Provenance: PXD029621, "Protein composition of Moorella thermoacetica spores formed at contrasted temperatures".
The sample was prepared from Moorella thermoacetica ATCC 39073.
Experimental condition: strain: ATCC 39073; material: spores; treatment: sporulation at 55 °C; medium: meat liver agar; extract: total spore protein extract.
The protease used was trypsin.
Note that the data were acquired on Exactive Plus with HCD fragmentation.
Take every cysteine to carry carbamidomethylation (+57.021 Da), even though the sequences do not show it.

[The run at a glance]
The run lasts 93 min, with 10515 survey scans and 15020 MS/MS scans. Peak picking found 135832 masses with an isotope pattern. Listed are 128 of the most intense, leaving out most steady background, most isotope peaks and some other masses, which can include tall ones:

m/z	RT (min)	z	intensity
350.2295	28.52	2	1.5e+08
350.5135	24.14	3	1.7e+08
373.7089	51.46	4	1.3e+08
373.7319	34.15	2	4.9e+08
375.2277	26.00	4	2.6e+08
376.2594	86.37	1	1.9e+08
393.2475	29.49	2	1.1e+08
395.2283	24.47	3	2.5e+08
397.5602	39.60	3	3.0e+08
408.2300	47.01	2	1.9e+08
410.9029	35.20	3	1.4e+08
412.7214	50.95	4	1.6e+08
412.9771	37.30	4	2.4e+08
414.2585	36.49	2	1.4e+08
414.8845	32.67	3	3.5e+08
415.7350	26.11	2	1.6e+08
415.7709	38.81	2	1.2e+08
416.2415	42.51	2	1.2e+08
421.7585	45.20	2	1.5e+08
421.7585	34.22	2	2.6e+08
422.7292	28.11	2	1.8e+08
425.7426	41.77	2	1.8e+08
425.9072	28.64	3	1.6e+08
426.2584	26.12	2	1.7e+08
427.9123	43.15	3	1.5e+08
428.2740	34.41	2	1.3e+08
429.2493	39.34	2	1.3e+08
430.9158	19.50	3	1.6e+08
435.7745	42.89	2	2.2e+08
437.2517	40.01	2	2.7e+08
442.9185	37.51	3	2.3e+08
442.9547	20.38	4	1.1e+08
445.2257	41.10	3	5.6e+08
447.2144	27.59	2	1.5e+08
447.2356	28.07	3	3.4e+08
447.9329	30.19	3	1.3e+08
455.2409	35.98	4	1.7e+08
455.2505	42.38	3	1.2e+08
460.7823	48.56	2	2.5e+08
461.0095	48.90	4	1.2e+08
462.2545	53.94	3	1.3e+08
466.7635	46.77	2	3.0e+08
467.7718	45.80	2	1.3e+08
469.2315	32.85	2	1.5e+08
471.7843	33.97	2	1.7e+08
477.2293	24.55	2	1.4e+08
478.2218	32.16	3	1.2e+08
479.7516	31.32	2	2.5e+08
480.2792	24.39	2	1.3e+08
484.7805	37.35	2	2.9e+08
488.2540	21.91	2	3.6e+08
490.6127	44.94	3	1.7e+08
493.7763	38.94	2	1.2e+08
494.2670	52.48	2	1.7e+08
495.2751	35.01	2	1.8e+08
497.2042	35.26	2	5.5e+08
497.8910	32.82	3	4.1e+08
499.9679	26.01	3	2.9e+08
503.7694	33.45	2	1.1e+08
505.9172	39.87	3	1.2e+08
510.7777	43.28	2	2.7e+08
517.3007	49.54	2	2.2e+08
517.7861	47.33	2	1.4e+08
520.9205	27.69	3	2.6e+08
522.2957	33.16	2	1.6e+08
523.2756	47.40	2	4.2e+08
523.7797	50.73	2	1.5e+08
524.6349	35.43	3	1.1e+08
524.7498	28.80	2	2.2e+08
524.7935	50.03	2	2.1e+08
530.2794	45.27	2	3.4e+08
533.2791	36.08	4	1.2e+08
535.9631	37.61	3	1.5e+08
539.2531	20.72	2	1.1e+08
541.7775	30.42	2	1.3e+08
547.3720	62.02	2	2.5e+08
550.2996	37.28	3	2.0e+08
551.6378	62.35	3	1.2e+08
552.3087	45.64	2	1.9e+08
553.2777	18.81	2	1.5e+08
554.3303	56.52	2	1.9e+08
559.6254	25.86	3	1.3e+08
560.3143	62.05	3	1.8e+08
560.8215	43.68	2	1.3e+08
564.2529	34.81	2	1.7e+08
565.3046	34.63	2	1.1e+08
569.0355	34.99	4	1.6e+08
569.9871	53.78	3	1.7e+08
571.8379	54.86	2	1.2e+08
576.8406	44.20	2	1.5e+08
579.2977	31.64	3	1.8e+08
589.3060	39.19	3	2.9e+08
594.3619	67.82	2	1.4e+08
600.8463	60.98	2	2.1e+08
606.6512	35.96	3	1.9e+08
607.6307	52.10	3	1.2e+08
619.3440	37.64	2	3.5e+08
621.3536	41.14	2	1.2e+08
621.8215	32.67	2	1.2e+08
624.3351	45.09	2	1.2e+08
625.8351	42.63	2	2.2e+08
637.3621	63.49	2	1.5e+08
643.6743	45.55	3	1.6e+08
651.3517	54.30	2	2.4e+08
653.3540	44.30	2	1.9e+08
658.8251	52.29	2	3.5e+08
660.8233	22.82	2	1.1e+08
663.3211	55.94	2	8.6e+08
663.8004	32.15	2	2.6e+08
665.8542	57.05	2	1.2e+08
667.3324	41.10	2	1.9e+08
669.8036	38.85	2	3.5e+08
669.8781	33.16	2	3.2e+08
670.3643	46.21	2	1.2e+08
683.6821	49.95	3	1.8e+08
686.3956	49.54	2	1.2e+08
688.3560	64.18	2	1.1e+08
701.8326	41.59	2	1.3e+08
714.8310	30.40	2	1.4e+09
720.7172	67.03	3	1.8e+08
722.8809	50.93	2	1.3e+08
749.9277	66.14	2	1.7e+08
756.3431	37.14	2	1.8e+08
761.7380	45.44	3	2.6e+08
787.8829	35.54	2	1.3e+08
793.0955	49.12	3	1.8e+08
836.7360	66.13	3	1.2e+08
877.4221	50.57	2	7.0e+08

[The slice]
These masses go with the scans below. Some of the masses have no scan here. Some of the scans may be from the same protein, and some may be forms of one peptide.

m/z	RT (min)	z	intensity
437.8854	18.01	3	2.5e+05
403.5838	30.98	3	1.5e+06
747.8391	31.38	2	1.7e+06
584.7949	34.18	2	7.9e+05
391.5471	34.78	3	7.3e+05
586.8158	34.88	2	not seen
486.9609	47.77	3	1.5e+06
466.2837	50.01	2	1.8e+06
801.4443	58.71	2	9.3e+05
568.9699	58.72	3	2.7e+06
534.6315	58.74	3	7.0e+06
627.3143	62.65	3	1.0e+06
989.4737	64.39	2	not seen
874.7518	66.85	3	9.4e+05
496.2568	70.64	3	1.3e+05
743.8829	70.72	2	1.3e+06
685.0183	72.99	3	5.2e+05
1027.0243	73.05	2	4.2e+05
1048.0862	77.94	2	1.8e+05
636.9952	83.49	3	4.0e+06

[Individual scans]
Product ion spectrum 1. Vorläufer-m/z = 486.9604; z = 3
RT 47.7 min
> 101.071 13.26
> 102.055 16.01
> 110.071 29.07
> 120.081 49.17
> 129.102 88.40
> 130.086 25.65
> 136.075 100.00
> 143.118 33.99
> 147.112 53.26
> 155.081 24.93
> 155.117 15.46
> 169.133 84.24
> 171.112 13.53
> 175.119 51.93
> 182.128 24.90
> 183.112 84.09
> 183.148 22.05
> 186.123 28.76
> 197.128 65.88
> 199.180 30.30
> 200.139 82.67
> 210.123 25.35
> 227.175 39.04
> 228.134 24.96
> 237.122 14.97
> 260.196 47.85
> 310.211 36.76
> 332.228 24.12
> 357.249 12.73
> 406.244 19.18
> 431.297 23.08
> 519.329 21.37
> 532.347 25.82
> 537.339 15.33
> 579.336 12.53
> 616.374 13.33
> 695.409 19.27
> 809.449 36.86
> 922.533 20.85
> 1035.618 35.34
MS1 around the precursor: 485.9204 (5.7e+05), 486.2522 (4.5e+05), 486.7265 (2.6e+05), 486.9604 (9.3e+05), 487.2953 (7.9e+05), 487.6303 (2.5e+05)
Labelled peaks: 136.075 imm Y, 129.102 y1-H2O, 169.133 VP-CO internal, 200.139 a2, 197.128 VP internal, 147.112 y1, 227.175 LI internal, 809.449 y7, 310.211 PVL internal, 1035.618 y9, 199.180 LI-CO internal, 186.123 GK internal, 532.347 y5, 130.086 y1-NH3, 210.123 b2-H2O, 228.134 b2, 332.228 y3, 431.297 y4, 519.329 b5-H2O, 922.533 y8, 695.409 y6, 406.244 b4-H2O, 537.339 b5, 616.374 y11 2+, 101.071 a1
Assignment: QVPVLINYTVGKK (high, 99%)
From: DNA methylase N-4/N-6 (Moth_0639, Q2RKS2)

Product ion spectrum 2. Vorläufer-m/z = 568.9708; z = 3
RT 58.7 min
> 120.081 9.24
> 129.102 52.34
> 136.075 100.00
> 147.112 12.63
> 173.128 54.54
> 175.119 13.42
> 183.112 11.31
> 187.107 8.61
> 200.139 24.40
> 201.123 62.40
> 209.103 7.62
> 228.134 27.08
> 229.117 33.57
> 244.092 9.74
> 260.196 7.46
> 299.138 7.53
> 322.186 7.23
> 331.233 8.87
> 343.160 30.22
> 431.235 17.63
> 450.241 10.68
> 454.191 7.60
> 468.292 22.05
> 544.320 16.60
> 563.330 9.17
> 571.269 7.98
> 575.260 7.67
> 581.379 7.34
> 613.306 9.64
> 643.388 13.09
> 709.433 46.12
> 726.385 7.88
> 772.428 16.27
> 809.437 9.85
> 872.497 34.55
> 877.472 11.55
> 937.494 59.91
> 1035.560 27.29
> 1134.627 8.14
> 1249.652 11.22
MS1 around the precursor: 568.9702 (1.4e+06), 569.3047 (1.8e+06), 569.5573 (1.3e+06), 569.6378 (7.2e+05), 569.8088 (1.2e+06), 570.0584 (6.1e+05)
Labelled peaks: 136.075 imm Y, 201.123 a2, 129.102 y1-H2O, 709.433 y7, 872.497 y8, 229.117 b2, 343.160 b3, 1035.560 y9, 228.134 NL internal, 200.139 NL-CO internal, 468.292 y4, 147.112 y1, 1249.652 y11, 244.092 EN internal, 331.233 y3, 1134.627 y10, 571.269 b5, 209.103 HA internal, 260.196 y2, 581.379 y5, 322.186 AIH internal
Assignment: VENLDVYYGAIHALK (high, 99%)
From: Amino acid/amide ABC transporter ATP-binding protein 2, HAAT family (Moth_2498, Q2RFK9)

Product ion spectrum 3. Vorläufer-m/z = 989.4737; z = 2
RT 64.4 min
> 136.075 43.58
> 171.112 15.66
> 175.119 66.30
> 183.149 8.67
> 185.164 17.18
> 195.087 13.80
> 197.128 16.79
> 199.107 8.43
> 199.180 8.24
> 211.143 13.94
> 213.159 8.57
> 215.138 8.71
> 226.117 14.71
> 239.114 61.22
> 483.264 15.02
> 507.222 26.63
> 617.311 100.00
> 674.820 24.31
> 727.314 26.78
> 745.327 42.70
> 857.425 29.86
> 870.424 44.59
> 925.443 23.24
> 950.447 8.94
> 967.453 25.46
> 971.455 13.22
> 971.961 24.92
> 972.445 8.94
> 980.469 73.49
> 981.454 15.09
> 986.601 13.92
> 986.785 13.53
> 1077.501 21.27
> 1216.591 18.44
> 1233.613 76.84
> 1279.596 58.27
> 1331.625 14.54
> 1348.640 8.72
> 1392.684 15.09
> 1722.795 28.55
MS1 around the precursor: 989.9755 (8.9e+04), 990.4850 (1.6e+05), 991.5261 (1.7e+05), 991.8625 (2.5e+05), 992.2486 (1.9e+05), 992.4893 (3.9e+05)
Labelled peaks: none made
Assignment: no reliable match

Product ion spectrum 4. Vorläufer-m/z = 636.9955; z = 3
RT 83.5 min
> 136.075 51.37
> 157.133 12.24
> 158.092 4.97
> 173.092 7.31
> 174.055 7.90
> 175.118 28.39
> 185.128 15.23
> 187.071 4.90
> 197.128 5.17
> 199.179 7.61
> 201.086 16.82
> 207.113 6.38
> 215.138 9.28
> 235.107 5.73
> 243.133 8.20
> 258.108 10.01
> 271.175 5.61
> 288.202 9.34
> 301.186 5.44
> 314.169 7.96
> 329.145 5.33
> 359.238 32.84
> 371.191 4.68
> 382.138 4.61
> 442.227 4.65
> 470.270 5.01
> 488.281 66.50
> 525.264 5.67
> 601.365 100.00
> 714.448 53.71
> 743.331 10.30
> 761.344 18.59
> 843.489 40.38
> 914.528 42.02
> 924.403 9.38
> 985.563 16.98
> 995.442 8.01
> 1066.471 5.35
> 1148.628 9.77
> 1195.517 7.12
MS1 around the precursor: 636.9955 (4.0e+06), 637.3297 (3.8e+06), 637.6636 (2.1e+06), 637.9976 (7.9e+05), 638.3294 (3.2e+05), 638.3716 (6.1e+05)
Labelled peaks: none made
Assignment: unknown

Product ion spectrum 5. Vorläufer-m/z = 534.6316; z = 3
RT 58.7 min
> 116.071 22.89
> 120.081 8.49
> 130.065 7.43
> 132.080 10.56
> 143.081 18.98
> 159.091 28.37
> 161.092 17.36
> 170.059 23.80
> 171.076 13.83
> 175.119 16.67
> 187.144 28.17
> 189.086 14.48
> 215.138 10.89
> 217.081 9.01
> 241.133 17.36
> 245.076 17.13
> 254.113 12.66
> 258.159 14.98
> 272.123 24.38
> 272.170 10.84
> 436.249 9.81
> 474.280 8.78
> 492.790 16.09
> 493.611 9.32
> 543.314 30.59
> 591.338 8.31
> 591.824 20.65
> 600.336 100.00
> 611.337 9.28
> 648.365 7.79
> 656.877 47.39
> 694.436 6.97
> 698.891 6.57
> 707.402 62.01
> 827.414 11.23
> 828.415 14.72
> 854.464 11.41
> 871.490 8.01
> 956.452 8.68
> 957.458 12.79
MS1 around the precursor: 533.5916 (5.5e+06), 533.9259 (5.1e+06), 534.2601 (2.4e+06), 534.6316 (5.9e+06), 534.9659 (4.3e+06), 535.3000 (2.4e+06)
Labelled peaks: 600.336 y10 2+, 707.402 y12 2+, 656.877 y11 2+, 543.314 y9 2+, 187.144 TL-CO internal, 272.123 b3-H2O, 591.824 y10-NH3 2+, 161.092 a2, 175.119 y1, 492.790 y8 2+, 189.086 b2, 171.076 b2-H2O, 854.464 y7-NH3, 215.138 TL internal, 272.170 y2, 436.249 y7 2+, 871.490 y7, 648.365 y11-NH3 2+, 694.436 y6-NH3, 698.891 y12-NH3 2+
Assignment: STTLNTICGLLRPR (high, 99%)
From: Amino acid/amide ABC transporter ATP-binding protein 2, HAAT family (Moth_2498, Q2RFK9)
Likely also present: WVDELESEHWLR/3 at m/z 533.59, with 474.280 y3, 611.337 y4, 827.414 y6, 956.452 y7

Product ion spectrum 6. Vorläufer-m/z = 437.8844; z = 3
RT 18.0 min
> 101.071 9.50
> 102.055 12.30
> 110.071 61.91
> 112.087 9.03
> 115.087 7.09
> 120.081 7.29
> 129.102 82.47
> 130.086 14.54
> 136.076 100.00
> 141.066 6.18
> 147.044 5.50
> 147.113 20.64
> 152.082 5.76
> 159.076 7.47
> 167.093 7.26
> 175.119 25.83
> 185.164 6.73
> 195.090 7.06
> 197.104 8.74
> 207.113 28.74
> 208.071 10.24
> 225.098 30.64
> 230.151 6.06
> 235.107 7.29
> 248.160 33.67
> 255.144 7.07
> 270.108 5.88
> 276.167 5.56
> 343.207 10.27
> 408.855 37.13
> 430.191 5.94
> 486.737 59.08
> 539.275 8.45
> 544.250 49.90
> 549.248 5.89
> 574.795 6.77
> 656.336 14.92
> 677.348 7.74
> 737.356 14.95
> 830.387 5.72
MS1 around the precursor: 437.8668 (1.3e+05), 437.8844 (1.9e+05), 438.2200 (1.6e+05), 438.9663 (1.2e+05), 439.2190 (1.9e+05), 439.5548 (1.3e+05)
Labelled peaks: none made
Assignment: not identified

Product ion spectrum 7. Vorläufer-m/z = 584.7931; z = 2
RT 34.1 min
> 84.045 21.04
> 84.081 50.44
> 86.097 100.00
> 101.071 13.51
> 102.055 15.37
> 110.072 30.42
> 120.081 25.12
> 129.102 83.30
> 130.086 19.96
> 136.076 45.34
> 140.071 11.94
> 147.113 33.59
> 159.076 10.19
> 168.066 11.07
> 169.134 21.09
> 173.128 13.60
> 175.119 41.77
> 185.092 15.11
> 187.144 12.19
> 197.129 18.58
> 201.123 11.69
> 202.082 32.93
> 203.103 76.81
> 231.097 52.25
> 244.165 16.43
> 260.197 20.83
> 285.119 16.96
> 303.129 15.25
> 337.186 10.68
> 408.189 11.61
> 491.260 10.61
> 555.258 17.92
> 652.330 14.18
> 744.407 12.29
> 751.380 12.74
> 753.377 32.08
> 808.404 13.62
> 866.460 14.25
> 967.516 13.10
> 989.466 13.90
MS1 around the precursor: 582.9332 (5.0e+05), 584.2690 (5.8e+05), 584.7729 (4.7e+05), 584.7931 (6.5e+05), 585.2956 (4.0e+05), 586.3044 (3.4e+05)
Labelled peaks: 86.097 imm L/I, 129.102 y1-H2O, 84.081 imm K-NH3, 136.076 imm Y, 147.113 y1, 202.082 b2, 753.377 y6, 260.197 y2, 130.086 y1-NH3, 285.119 b3-H2O, 303.129 b3, 866.460 y7, 652.330 y5, 967.516 y8
Assignment: SNTLTYNDIK (high, 99%)
From: Uncharacterized protein (Moth_1808, Q2RHI1)

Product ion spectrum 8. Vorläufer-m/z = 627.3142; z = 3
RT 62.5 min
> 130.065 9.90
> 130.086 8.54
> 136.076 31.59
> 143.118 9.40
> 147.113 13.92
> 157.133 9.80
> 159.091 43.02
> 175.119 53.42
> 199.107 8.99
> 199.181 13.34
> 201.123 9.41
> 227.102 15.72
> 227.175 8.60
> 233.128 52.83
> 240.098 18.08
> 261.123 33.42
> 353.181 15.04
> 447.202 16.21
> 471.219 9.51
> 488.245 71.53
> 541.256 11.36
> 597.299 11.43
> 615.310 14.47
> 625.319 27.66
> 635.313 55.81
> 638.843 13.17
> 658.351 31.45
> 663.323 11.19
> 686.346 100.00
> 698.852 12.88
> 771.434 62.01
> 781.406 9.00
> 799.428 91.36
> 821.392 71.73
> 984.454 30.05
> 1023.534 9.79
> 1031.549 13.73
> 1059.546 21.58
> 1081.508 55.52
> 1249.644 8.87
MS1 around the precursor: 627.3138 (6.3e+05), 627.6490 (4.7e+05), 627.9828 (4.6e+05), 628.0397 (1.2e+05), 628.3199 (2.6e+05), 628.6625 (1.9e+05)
Labelled peaks: 686.346 b6, 799.428 b7, 821.392 y6, 488.245 y4, 771.434 a7, 635.313 y5, 1081.508 y8, 175.119 y1, 233.128 PY-CO internal, 159.091 imm W, 261.123 PY internal, 136.076 imm Y, 658.351 a6, 984.454 y7, 1059.546 b9, 447.202 PYW internal, 615.310 b5, 1031.549 a9, 597.299 b5-H2O, 541.256 y8 2+, 471.219 y4-NH3, 199.107 PT internal
Assignment: RIEESAIPYWFPTDR (high, 99%)
From: DNA methylase N-4/N-6 (Moth_0639, Q2RKS2)

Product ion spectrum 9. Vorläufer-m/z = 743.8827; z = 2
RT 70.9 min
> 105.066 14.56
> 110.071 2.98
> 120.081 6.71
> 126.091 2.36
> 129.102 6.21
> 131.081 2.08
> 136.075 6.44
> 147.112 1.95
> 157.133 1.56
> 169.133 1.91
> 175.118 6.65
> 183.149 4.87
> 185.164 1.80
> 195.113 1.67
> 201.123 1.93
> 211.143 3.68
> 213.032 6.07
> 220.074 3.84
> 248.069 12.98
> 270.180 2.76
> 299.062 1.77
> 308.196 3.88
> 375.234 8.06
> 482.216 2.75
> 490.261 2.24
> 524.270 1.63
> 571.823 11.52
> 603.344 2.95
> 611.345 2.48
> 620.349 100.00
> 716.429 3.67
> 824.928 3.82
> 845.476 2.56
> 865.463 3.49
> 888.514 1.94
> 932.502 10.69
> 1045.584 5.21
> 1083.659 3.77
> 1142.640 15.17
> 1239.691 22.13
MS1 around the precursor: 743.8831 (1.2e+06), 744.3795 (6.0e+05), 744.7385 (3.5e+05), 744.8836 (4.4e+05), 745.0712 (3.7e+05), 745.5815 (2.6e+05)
Labelled peaks: 620.349 y11 2+, 1239.691 y11, 1142.640 y10, 248.069 b2, 571.823 y10 2+, 932.502 y8, 375.234 y3, 175.118 y1, 1045.584 y9, 183.149 PL-CO internal, 308.196 PPL internal, 220.074 a2, 211.143 PL internal, 716.429 y6, 603.344 y5, 845.476 y7, 611.345 y11-H2O 2+, 490.261 y4, 201.123 LS internal, 195.113 PP internal, 524.270 PPLSE internal
Assignment: SCPPLSELLDTVR (high, 99%)
From: DNA methylase N-4/N-6 (Moth_0639, Q2RKS2)

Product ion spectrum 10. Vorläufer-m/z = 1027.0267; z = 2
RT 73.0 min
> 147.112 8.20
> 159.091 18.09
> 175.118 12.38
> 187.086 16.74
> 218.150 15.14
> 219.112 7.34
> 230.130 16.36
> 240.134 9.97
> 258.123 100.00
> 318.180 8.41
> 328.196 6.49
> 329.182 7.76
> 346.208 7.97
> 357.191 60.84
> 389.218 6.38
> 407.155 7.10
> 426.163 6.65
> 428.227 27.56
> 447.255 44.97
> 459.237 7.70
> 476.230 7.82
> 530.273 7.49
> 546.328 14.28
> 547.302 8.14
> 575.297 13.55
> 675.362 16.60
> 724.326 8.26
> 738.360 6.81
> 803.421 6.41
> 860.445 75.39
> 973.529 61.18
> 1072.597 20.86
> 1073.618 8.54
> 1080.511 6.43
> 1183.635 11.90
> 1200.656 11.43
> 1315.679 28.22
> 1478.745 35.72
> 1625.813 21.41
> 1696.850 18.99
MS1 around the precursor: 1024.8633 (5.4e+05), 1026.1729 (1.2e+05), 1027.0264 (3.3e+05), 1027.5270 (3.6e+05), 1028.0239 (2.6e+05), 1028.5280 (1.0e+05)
Labelled peaks: 258.123 b2, 860.445 y8, 973.529 y9, 357.191 b3, 447.255 y4, 1478.745 y13, 1315.679 y12, 428.227 b4, 1625.813 y14, 1072.597 y10, 1696.850 y15, 159.091 imm W, 675.362 y6, 230.130 a2, 218.150 y2, 546.328 y5, 575.297 b5, 1183.635 y11-NH3, 1200.656 y11, 318.180 VAF internal, 147.112 y1, 547.302 a5, 346.208 y3, 329.182 y3-NH3, 219.112 AF internal, 407.155 YDQ internal, 738.360 b6, 426.163 FYD internal, 328.196 y3-H2O, 1080.511 b9, 803.421 y7
Assignment: AWVAFYDQVIGQEVTQAK (high, 99%)
From: DNA methylase N-4/N-6 (Moth_0639, Q2RKS2)

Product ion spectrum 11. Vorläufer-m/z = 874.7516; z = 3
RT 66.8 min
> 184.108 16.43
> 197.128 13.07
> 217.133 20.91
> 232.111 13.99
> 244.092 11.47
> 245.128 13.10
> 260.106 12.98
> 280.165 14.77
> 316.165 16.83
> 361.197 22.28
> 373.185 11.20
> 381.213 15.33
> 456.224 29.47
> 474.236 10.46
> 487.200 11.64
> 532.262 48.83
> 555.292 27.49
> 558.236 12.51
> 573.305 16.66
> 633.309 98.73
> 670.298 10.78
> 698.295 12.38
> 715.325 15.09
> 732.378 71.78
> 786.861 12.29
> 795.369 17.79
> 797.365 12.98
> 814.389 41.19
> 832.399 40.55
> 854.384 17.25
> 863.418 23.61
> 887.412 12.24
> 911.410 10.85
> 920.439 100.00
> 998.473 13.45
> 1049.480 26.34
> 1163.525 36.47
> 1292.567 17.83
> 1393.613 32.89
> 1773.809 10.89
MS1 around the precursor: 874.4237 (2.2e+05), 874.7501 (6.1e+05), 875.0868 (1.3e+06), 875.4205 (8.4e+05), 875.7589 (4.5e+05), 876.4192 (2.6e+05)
Labelled peaks: none made
Assignment: none found

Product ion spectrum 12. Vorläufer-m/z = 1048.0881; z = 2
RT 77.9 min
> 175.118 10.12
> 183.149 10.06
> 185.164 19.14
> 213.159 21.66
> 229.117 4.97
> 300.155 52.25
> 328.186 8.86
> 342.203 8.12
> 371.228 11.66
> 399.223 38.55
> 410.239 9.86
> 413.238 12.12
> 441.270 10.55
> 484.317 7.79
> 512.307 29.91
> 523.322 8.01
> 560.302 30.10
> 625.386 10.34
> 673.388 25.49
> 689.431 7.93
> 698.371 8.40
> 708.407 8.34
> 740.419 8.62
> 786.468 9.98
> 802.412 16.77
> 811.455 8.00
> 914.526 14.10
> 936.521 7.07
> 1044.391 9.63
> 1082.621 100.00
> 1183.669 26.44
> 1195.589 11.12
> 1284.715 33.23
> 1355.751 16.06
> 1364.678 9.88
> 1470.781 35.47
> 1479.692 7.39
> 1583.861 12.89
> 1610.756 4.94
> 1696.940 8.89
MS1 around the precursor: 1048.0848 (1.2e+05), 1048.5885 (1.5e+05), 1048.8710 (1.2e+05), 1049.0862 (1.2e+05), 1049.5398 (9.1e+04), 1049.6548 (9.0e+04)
Labelled peaks: 1082.621 y11, 300.155 b3, 399.223 b4, 1470.781 y15, 1284.715 y13, 560.302 y5, 512.307 b5, 1183.669 y12, 673.388 y6, 213.159 LV internal, 185.164 LV-CO internal, 1355.751 y14, 914.526 y9, 1583.861 y16, 413.238 LLDA internal, 371.228 a4, 441.270 DLVL internal, 625.386 b6, 786.468 y7, 410.239 PAGAI internal, 1696.940 y17, 328.186 DLV internal, 740.419 b7, 342.203 LLD internal, 523.322 PAGAII internal, 811.455 b8, 229.117 DL internal
Assignment: ADLVLLDATTPAGAIIGQVEK (high, 99%)
From: Amidohydrolase (Moth_0460, Q2RL98)

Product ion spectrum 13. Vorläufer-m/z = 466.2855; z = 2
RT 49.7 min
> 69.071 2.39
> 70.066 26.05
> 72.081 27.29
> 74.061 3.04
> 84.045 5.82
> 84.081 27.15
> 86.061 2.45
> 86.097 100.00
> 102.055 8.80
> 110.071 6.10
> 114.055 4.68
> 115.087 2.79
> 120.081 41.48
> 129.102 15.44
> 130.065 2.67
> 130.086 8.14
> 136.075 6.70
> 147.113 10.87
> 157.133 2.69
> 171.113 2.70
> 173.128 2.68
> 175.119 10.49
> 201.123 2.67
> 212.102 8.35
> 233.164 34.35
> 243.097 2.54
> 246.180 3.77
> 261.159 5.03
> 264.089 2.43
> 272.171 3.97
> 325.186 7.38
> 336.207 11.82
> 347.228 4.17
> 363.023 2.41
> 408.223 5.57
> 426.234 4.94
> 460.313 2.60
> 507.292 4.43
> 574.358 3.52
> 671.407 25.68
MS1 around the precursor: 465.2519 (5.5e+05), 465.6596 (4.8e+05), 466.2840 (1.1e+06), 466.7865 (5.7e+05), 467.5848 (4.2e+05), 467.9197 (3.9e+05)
Labelled peaks: 86.097 imm L/I, 120.081 imm F, 233.164 a2, 72.081 imm V, 84.081 imm K-NH3, 70.066 imm P, 671.407 y6, 129.102 y1-H2O, 336.207 y6 2+, 147.113 y1, 212.102 PN internal, 130.086 y1-NH3, 325.186 PNL internal, 261.159 b2, 426.234 PNLT internal, 347.228 y3, 246.180 y2, 574.358 y5, 74.061 imm T, 173.128 TV-CO internal, 201.123 TV internal, 460.313 y4
Assignment: IFPNLTVK (high, 99%)
From: Amino acid/amide ABC transporter ATP-binding protein 2, HAAT family (Moth_2498, Q2RFK9)

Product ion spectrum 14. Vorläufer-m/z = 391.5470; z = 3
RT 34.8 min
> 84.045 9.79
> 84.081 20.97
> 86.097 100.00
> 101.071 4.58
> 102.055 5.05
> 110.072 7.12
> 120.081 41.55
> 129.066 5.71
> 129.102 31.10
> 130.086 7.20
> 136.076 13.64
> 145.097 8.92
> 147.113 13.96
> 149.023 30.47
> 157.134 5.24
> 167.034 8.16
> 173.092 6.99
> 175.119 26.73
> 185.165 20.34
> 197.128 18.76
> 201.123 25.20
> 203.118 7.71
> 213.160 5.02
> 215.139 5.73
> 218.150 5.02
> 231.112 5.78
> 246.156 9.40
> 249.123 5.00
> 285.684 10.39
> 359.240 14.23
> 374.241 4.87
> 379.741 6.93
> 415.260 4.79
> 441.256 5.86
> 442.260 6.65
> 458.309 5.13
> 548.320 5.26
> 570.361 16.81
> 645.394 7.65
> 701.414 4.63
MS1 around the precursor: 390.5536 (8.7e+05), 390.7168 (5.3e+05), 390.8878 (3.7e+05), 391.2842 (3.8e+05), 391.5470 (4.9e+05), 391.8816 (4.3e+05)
Labelled peaks: 86.097 imm L/I, 175.119 y1, 201.123 a2, 84.081 imm K-NH3, 359.240 y3, 246.156 y2
Assignment: DIDKNDLLAR (fairly high, 90%)
From: Amidohydrolase (Moth_0460, Q2RL98)

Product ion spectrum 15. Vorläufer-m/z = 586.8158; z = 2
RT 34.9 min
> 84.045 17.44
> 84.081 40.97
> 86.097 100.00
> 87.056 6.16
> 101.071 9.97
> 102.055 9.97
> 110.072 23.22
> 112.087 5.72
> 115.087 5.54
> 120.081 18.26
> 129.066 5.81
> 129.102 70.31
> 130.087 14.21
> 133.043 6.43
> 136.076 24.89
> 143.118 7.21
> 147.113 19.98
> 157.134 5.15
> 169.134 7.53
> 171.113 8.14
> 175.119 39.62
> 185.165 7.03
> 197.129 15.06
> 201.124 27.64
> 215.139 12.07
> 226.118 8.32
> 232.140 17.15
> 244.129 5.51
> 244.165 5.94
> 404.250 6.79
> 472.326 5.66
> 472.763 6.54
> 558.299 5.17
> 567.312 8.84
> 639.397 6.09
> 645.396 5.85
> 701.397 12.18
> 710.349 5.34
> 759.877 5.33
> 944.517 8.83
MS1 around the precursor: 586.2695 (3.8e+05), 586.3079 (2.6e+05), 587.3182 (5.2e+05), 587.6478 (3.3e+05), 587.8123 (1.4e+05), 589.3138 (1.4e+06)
Labelled peaks: 86.097 imm L/I, 84.081 imm K-NH3, 175.119 y1, 201.124 a2, 701.397 y6, 944.517 y8, 472.763 y8 2+, 87.056 imm N, 112.087 imm R-NH3, 472.326 y4
Assignment: DIDKNDLLAR (fairly high, 90%)
From: Amidohydrolase (Moth_0460, Q2RL98)

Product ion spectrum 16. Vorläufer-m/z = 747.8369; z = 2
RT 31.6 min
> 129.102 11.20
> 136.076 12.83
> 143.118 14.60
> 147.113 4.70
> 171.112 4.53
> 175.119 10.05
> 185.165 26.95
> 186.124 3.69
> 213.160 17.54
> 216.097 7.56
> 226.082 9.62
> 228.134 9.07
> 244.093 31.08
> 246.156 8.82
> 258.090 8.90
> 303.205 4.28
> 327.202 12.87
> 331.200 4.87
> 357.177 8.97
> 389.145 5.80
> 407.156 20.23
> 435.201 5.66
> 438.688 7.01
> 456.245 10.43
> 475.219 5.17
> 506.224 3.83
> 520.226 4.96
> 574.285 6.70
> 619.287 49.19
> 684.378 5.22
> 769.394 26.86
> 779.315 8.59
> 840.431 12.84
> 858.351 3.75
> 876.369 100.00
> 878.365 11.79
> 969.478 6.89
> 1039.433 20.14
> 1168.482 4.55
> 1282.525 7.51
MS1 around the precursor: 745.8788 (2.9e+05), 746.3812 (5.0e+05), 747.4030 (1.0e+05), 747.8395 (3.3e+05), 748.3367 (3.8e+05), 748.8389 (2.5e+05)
Labelled peaks: 876.369 y8, 619.287 y6, 244.093 NE internal, 185.165 a2, 407.156 NEY internal, 1039.433 y9, 213.160 b2, 327.202 b3, 136.076 imm Y, 129.102 y1-H2O, 456.245 b4, 226.082 NE-H2O internal, 228.134 LN internal, 357.177 LNE internal, 258.090 PC internal, 779.315 y7, 216.097 NE-CO internal, 1282.525 y11, 438.688 y8 2+, 389.145 NEY-H2O internal, 435.201 y4, 147.113 y1, 1168.482 y10, 858.351 y8-H2O
Assignment: VLNEYPCPSCGAK (high, 99%)
From: DNA methylase N-4/N-6 (Moth_0639, Q2RKS2)

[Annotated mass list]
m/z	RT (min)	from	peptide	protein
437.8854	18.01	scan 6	unknown	-
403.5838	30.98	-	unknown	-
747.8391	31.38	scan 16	VLNEYPCPSCGAK	DNA methylase N-4/N-6 (Q2RKS2)
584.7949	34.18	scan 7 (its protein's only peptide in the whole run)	SNTLTYNDIK	Uncharacterized protein (Q2RHI1) (rests on one peptide)
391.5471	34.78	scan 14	DIDKNDLLAR	Amidohydrolase (Q2RL98)
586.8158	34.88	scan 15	DIDKNDLLAR	Amidohydrolase (Q2RL98)
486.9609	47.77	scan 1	QVPVLINYTVGKK	DNA methylase N-4/N-6 (Q2RKS2)
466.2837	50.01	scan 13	IFPNLTVK	Amino acid/amide ABC transporter ATP-binding protein 2, HAAT family (Q2RFK9)
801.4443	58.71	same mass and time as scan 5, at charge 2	STTLNTICGLLRPR	Amino acid/amide ABC transporter ATP-binding protein 2, HAAT family (Q2RFK9)
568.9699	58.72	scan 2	VENLDVYYGAIHALK	Amino acid/amide ABC transporter ATP-binding protein 2, HAAT family (Q2RFK9)
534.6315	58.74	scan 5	STTLNTICGLLRPR	Amino acid/amide ABC transporter ATP-binding protein 2, HAAT family (Q2RFK9)
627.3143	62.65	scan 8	RIEESAIPYWFPTDR	DNA methylase N-4/N-6 (Q2RKS2)
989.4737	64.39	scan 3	unknown	-
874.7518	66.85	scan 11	unknown	-
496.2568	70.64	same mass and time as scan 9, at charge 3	SCPPLSELLDTVR	DNA methylase N-4/N-6 (Q2RKS2)
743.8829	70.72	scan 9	SCPPLSELLDTVR	DNA methylase N-4/N-6 (Q2RKS2)
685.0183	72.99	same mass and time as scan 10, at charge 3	AWVAFYDQVIGQEVTQAK	DNA methylase N-4/N-6 (Q2RKS2)
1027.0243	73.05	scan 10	AWVAFYDQVIGQEVTQAK	DNA methylase N-4/N-6 (Q2RKS2)
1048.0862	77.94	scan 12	ADLVLLDATTPAGAIIGQVEK	Amidohydrolase (Q2RL98)
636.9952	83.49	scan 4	unknown	-

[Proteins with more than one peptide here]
- Scans 1, 8, 9, 10 and 16: 5 peptides of DNA methylase N-4/N-6 (Moth_0639, Q2RKS2). These scans cover residues 26-38, 242-254, 263-293 and 309-323 of its 852 residues.
- Scans 2, 5 and 13: 3 peptides of Amino acid/amide ABC transporter ATP-binding protein 2, HAAT family (Moth_2498, Q2RFK9). These scans cover residues 5-19, 42-55 and 88-95 of its 235 residues.
- Scans 12, 14 and 15: 2 peptides of Amidohydrolase (Moth_0460, Q2RL98). These scans cover residues 87-96 and 366-386 of its 407 residues.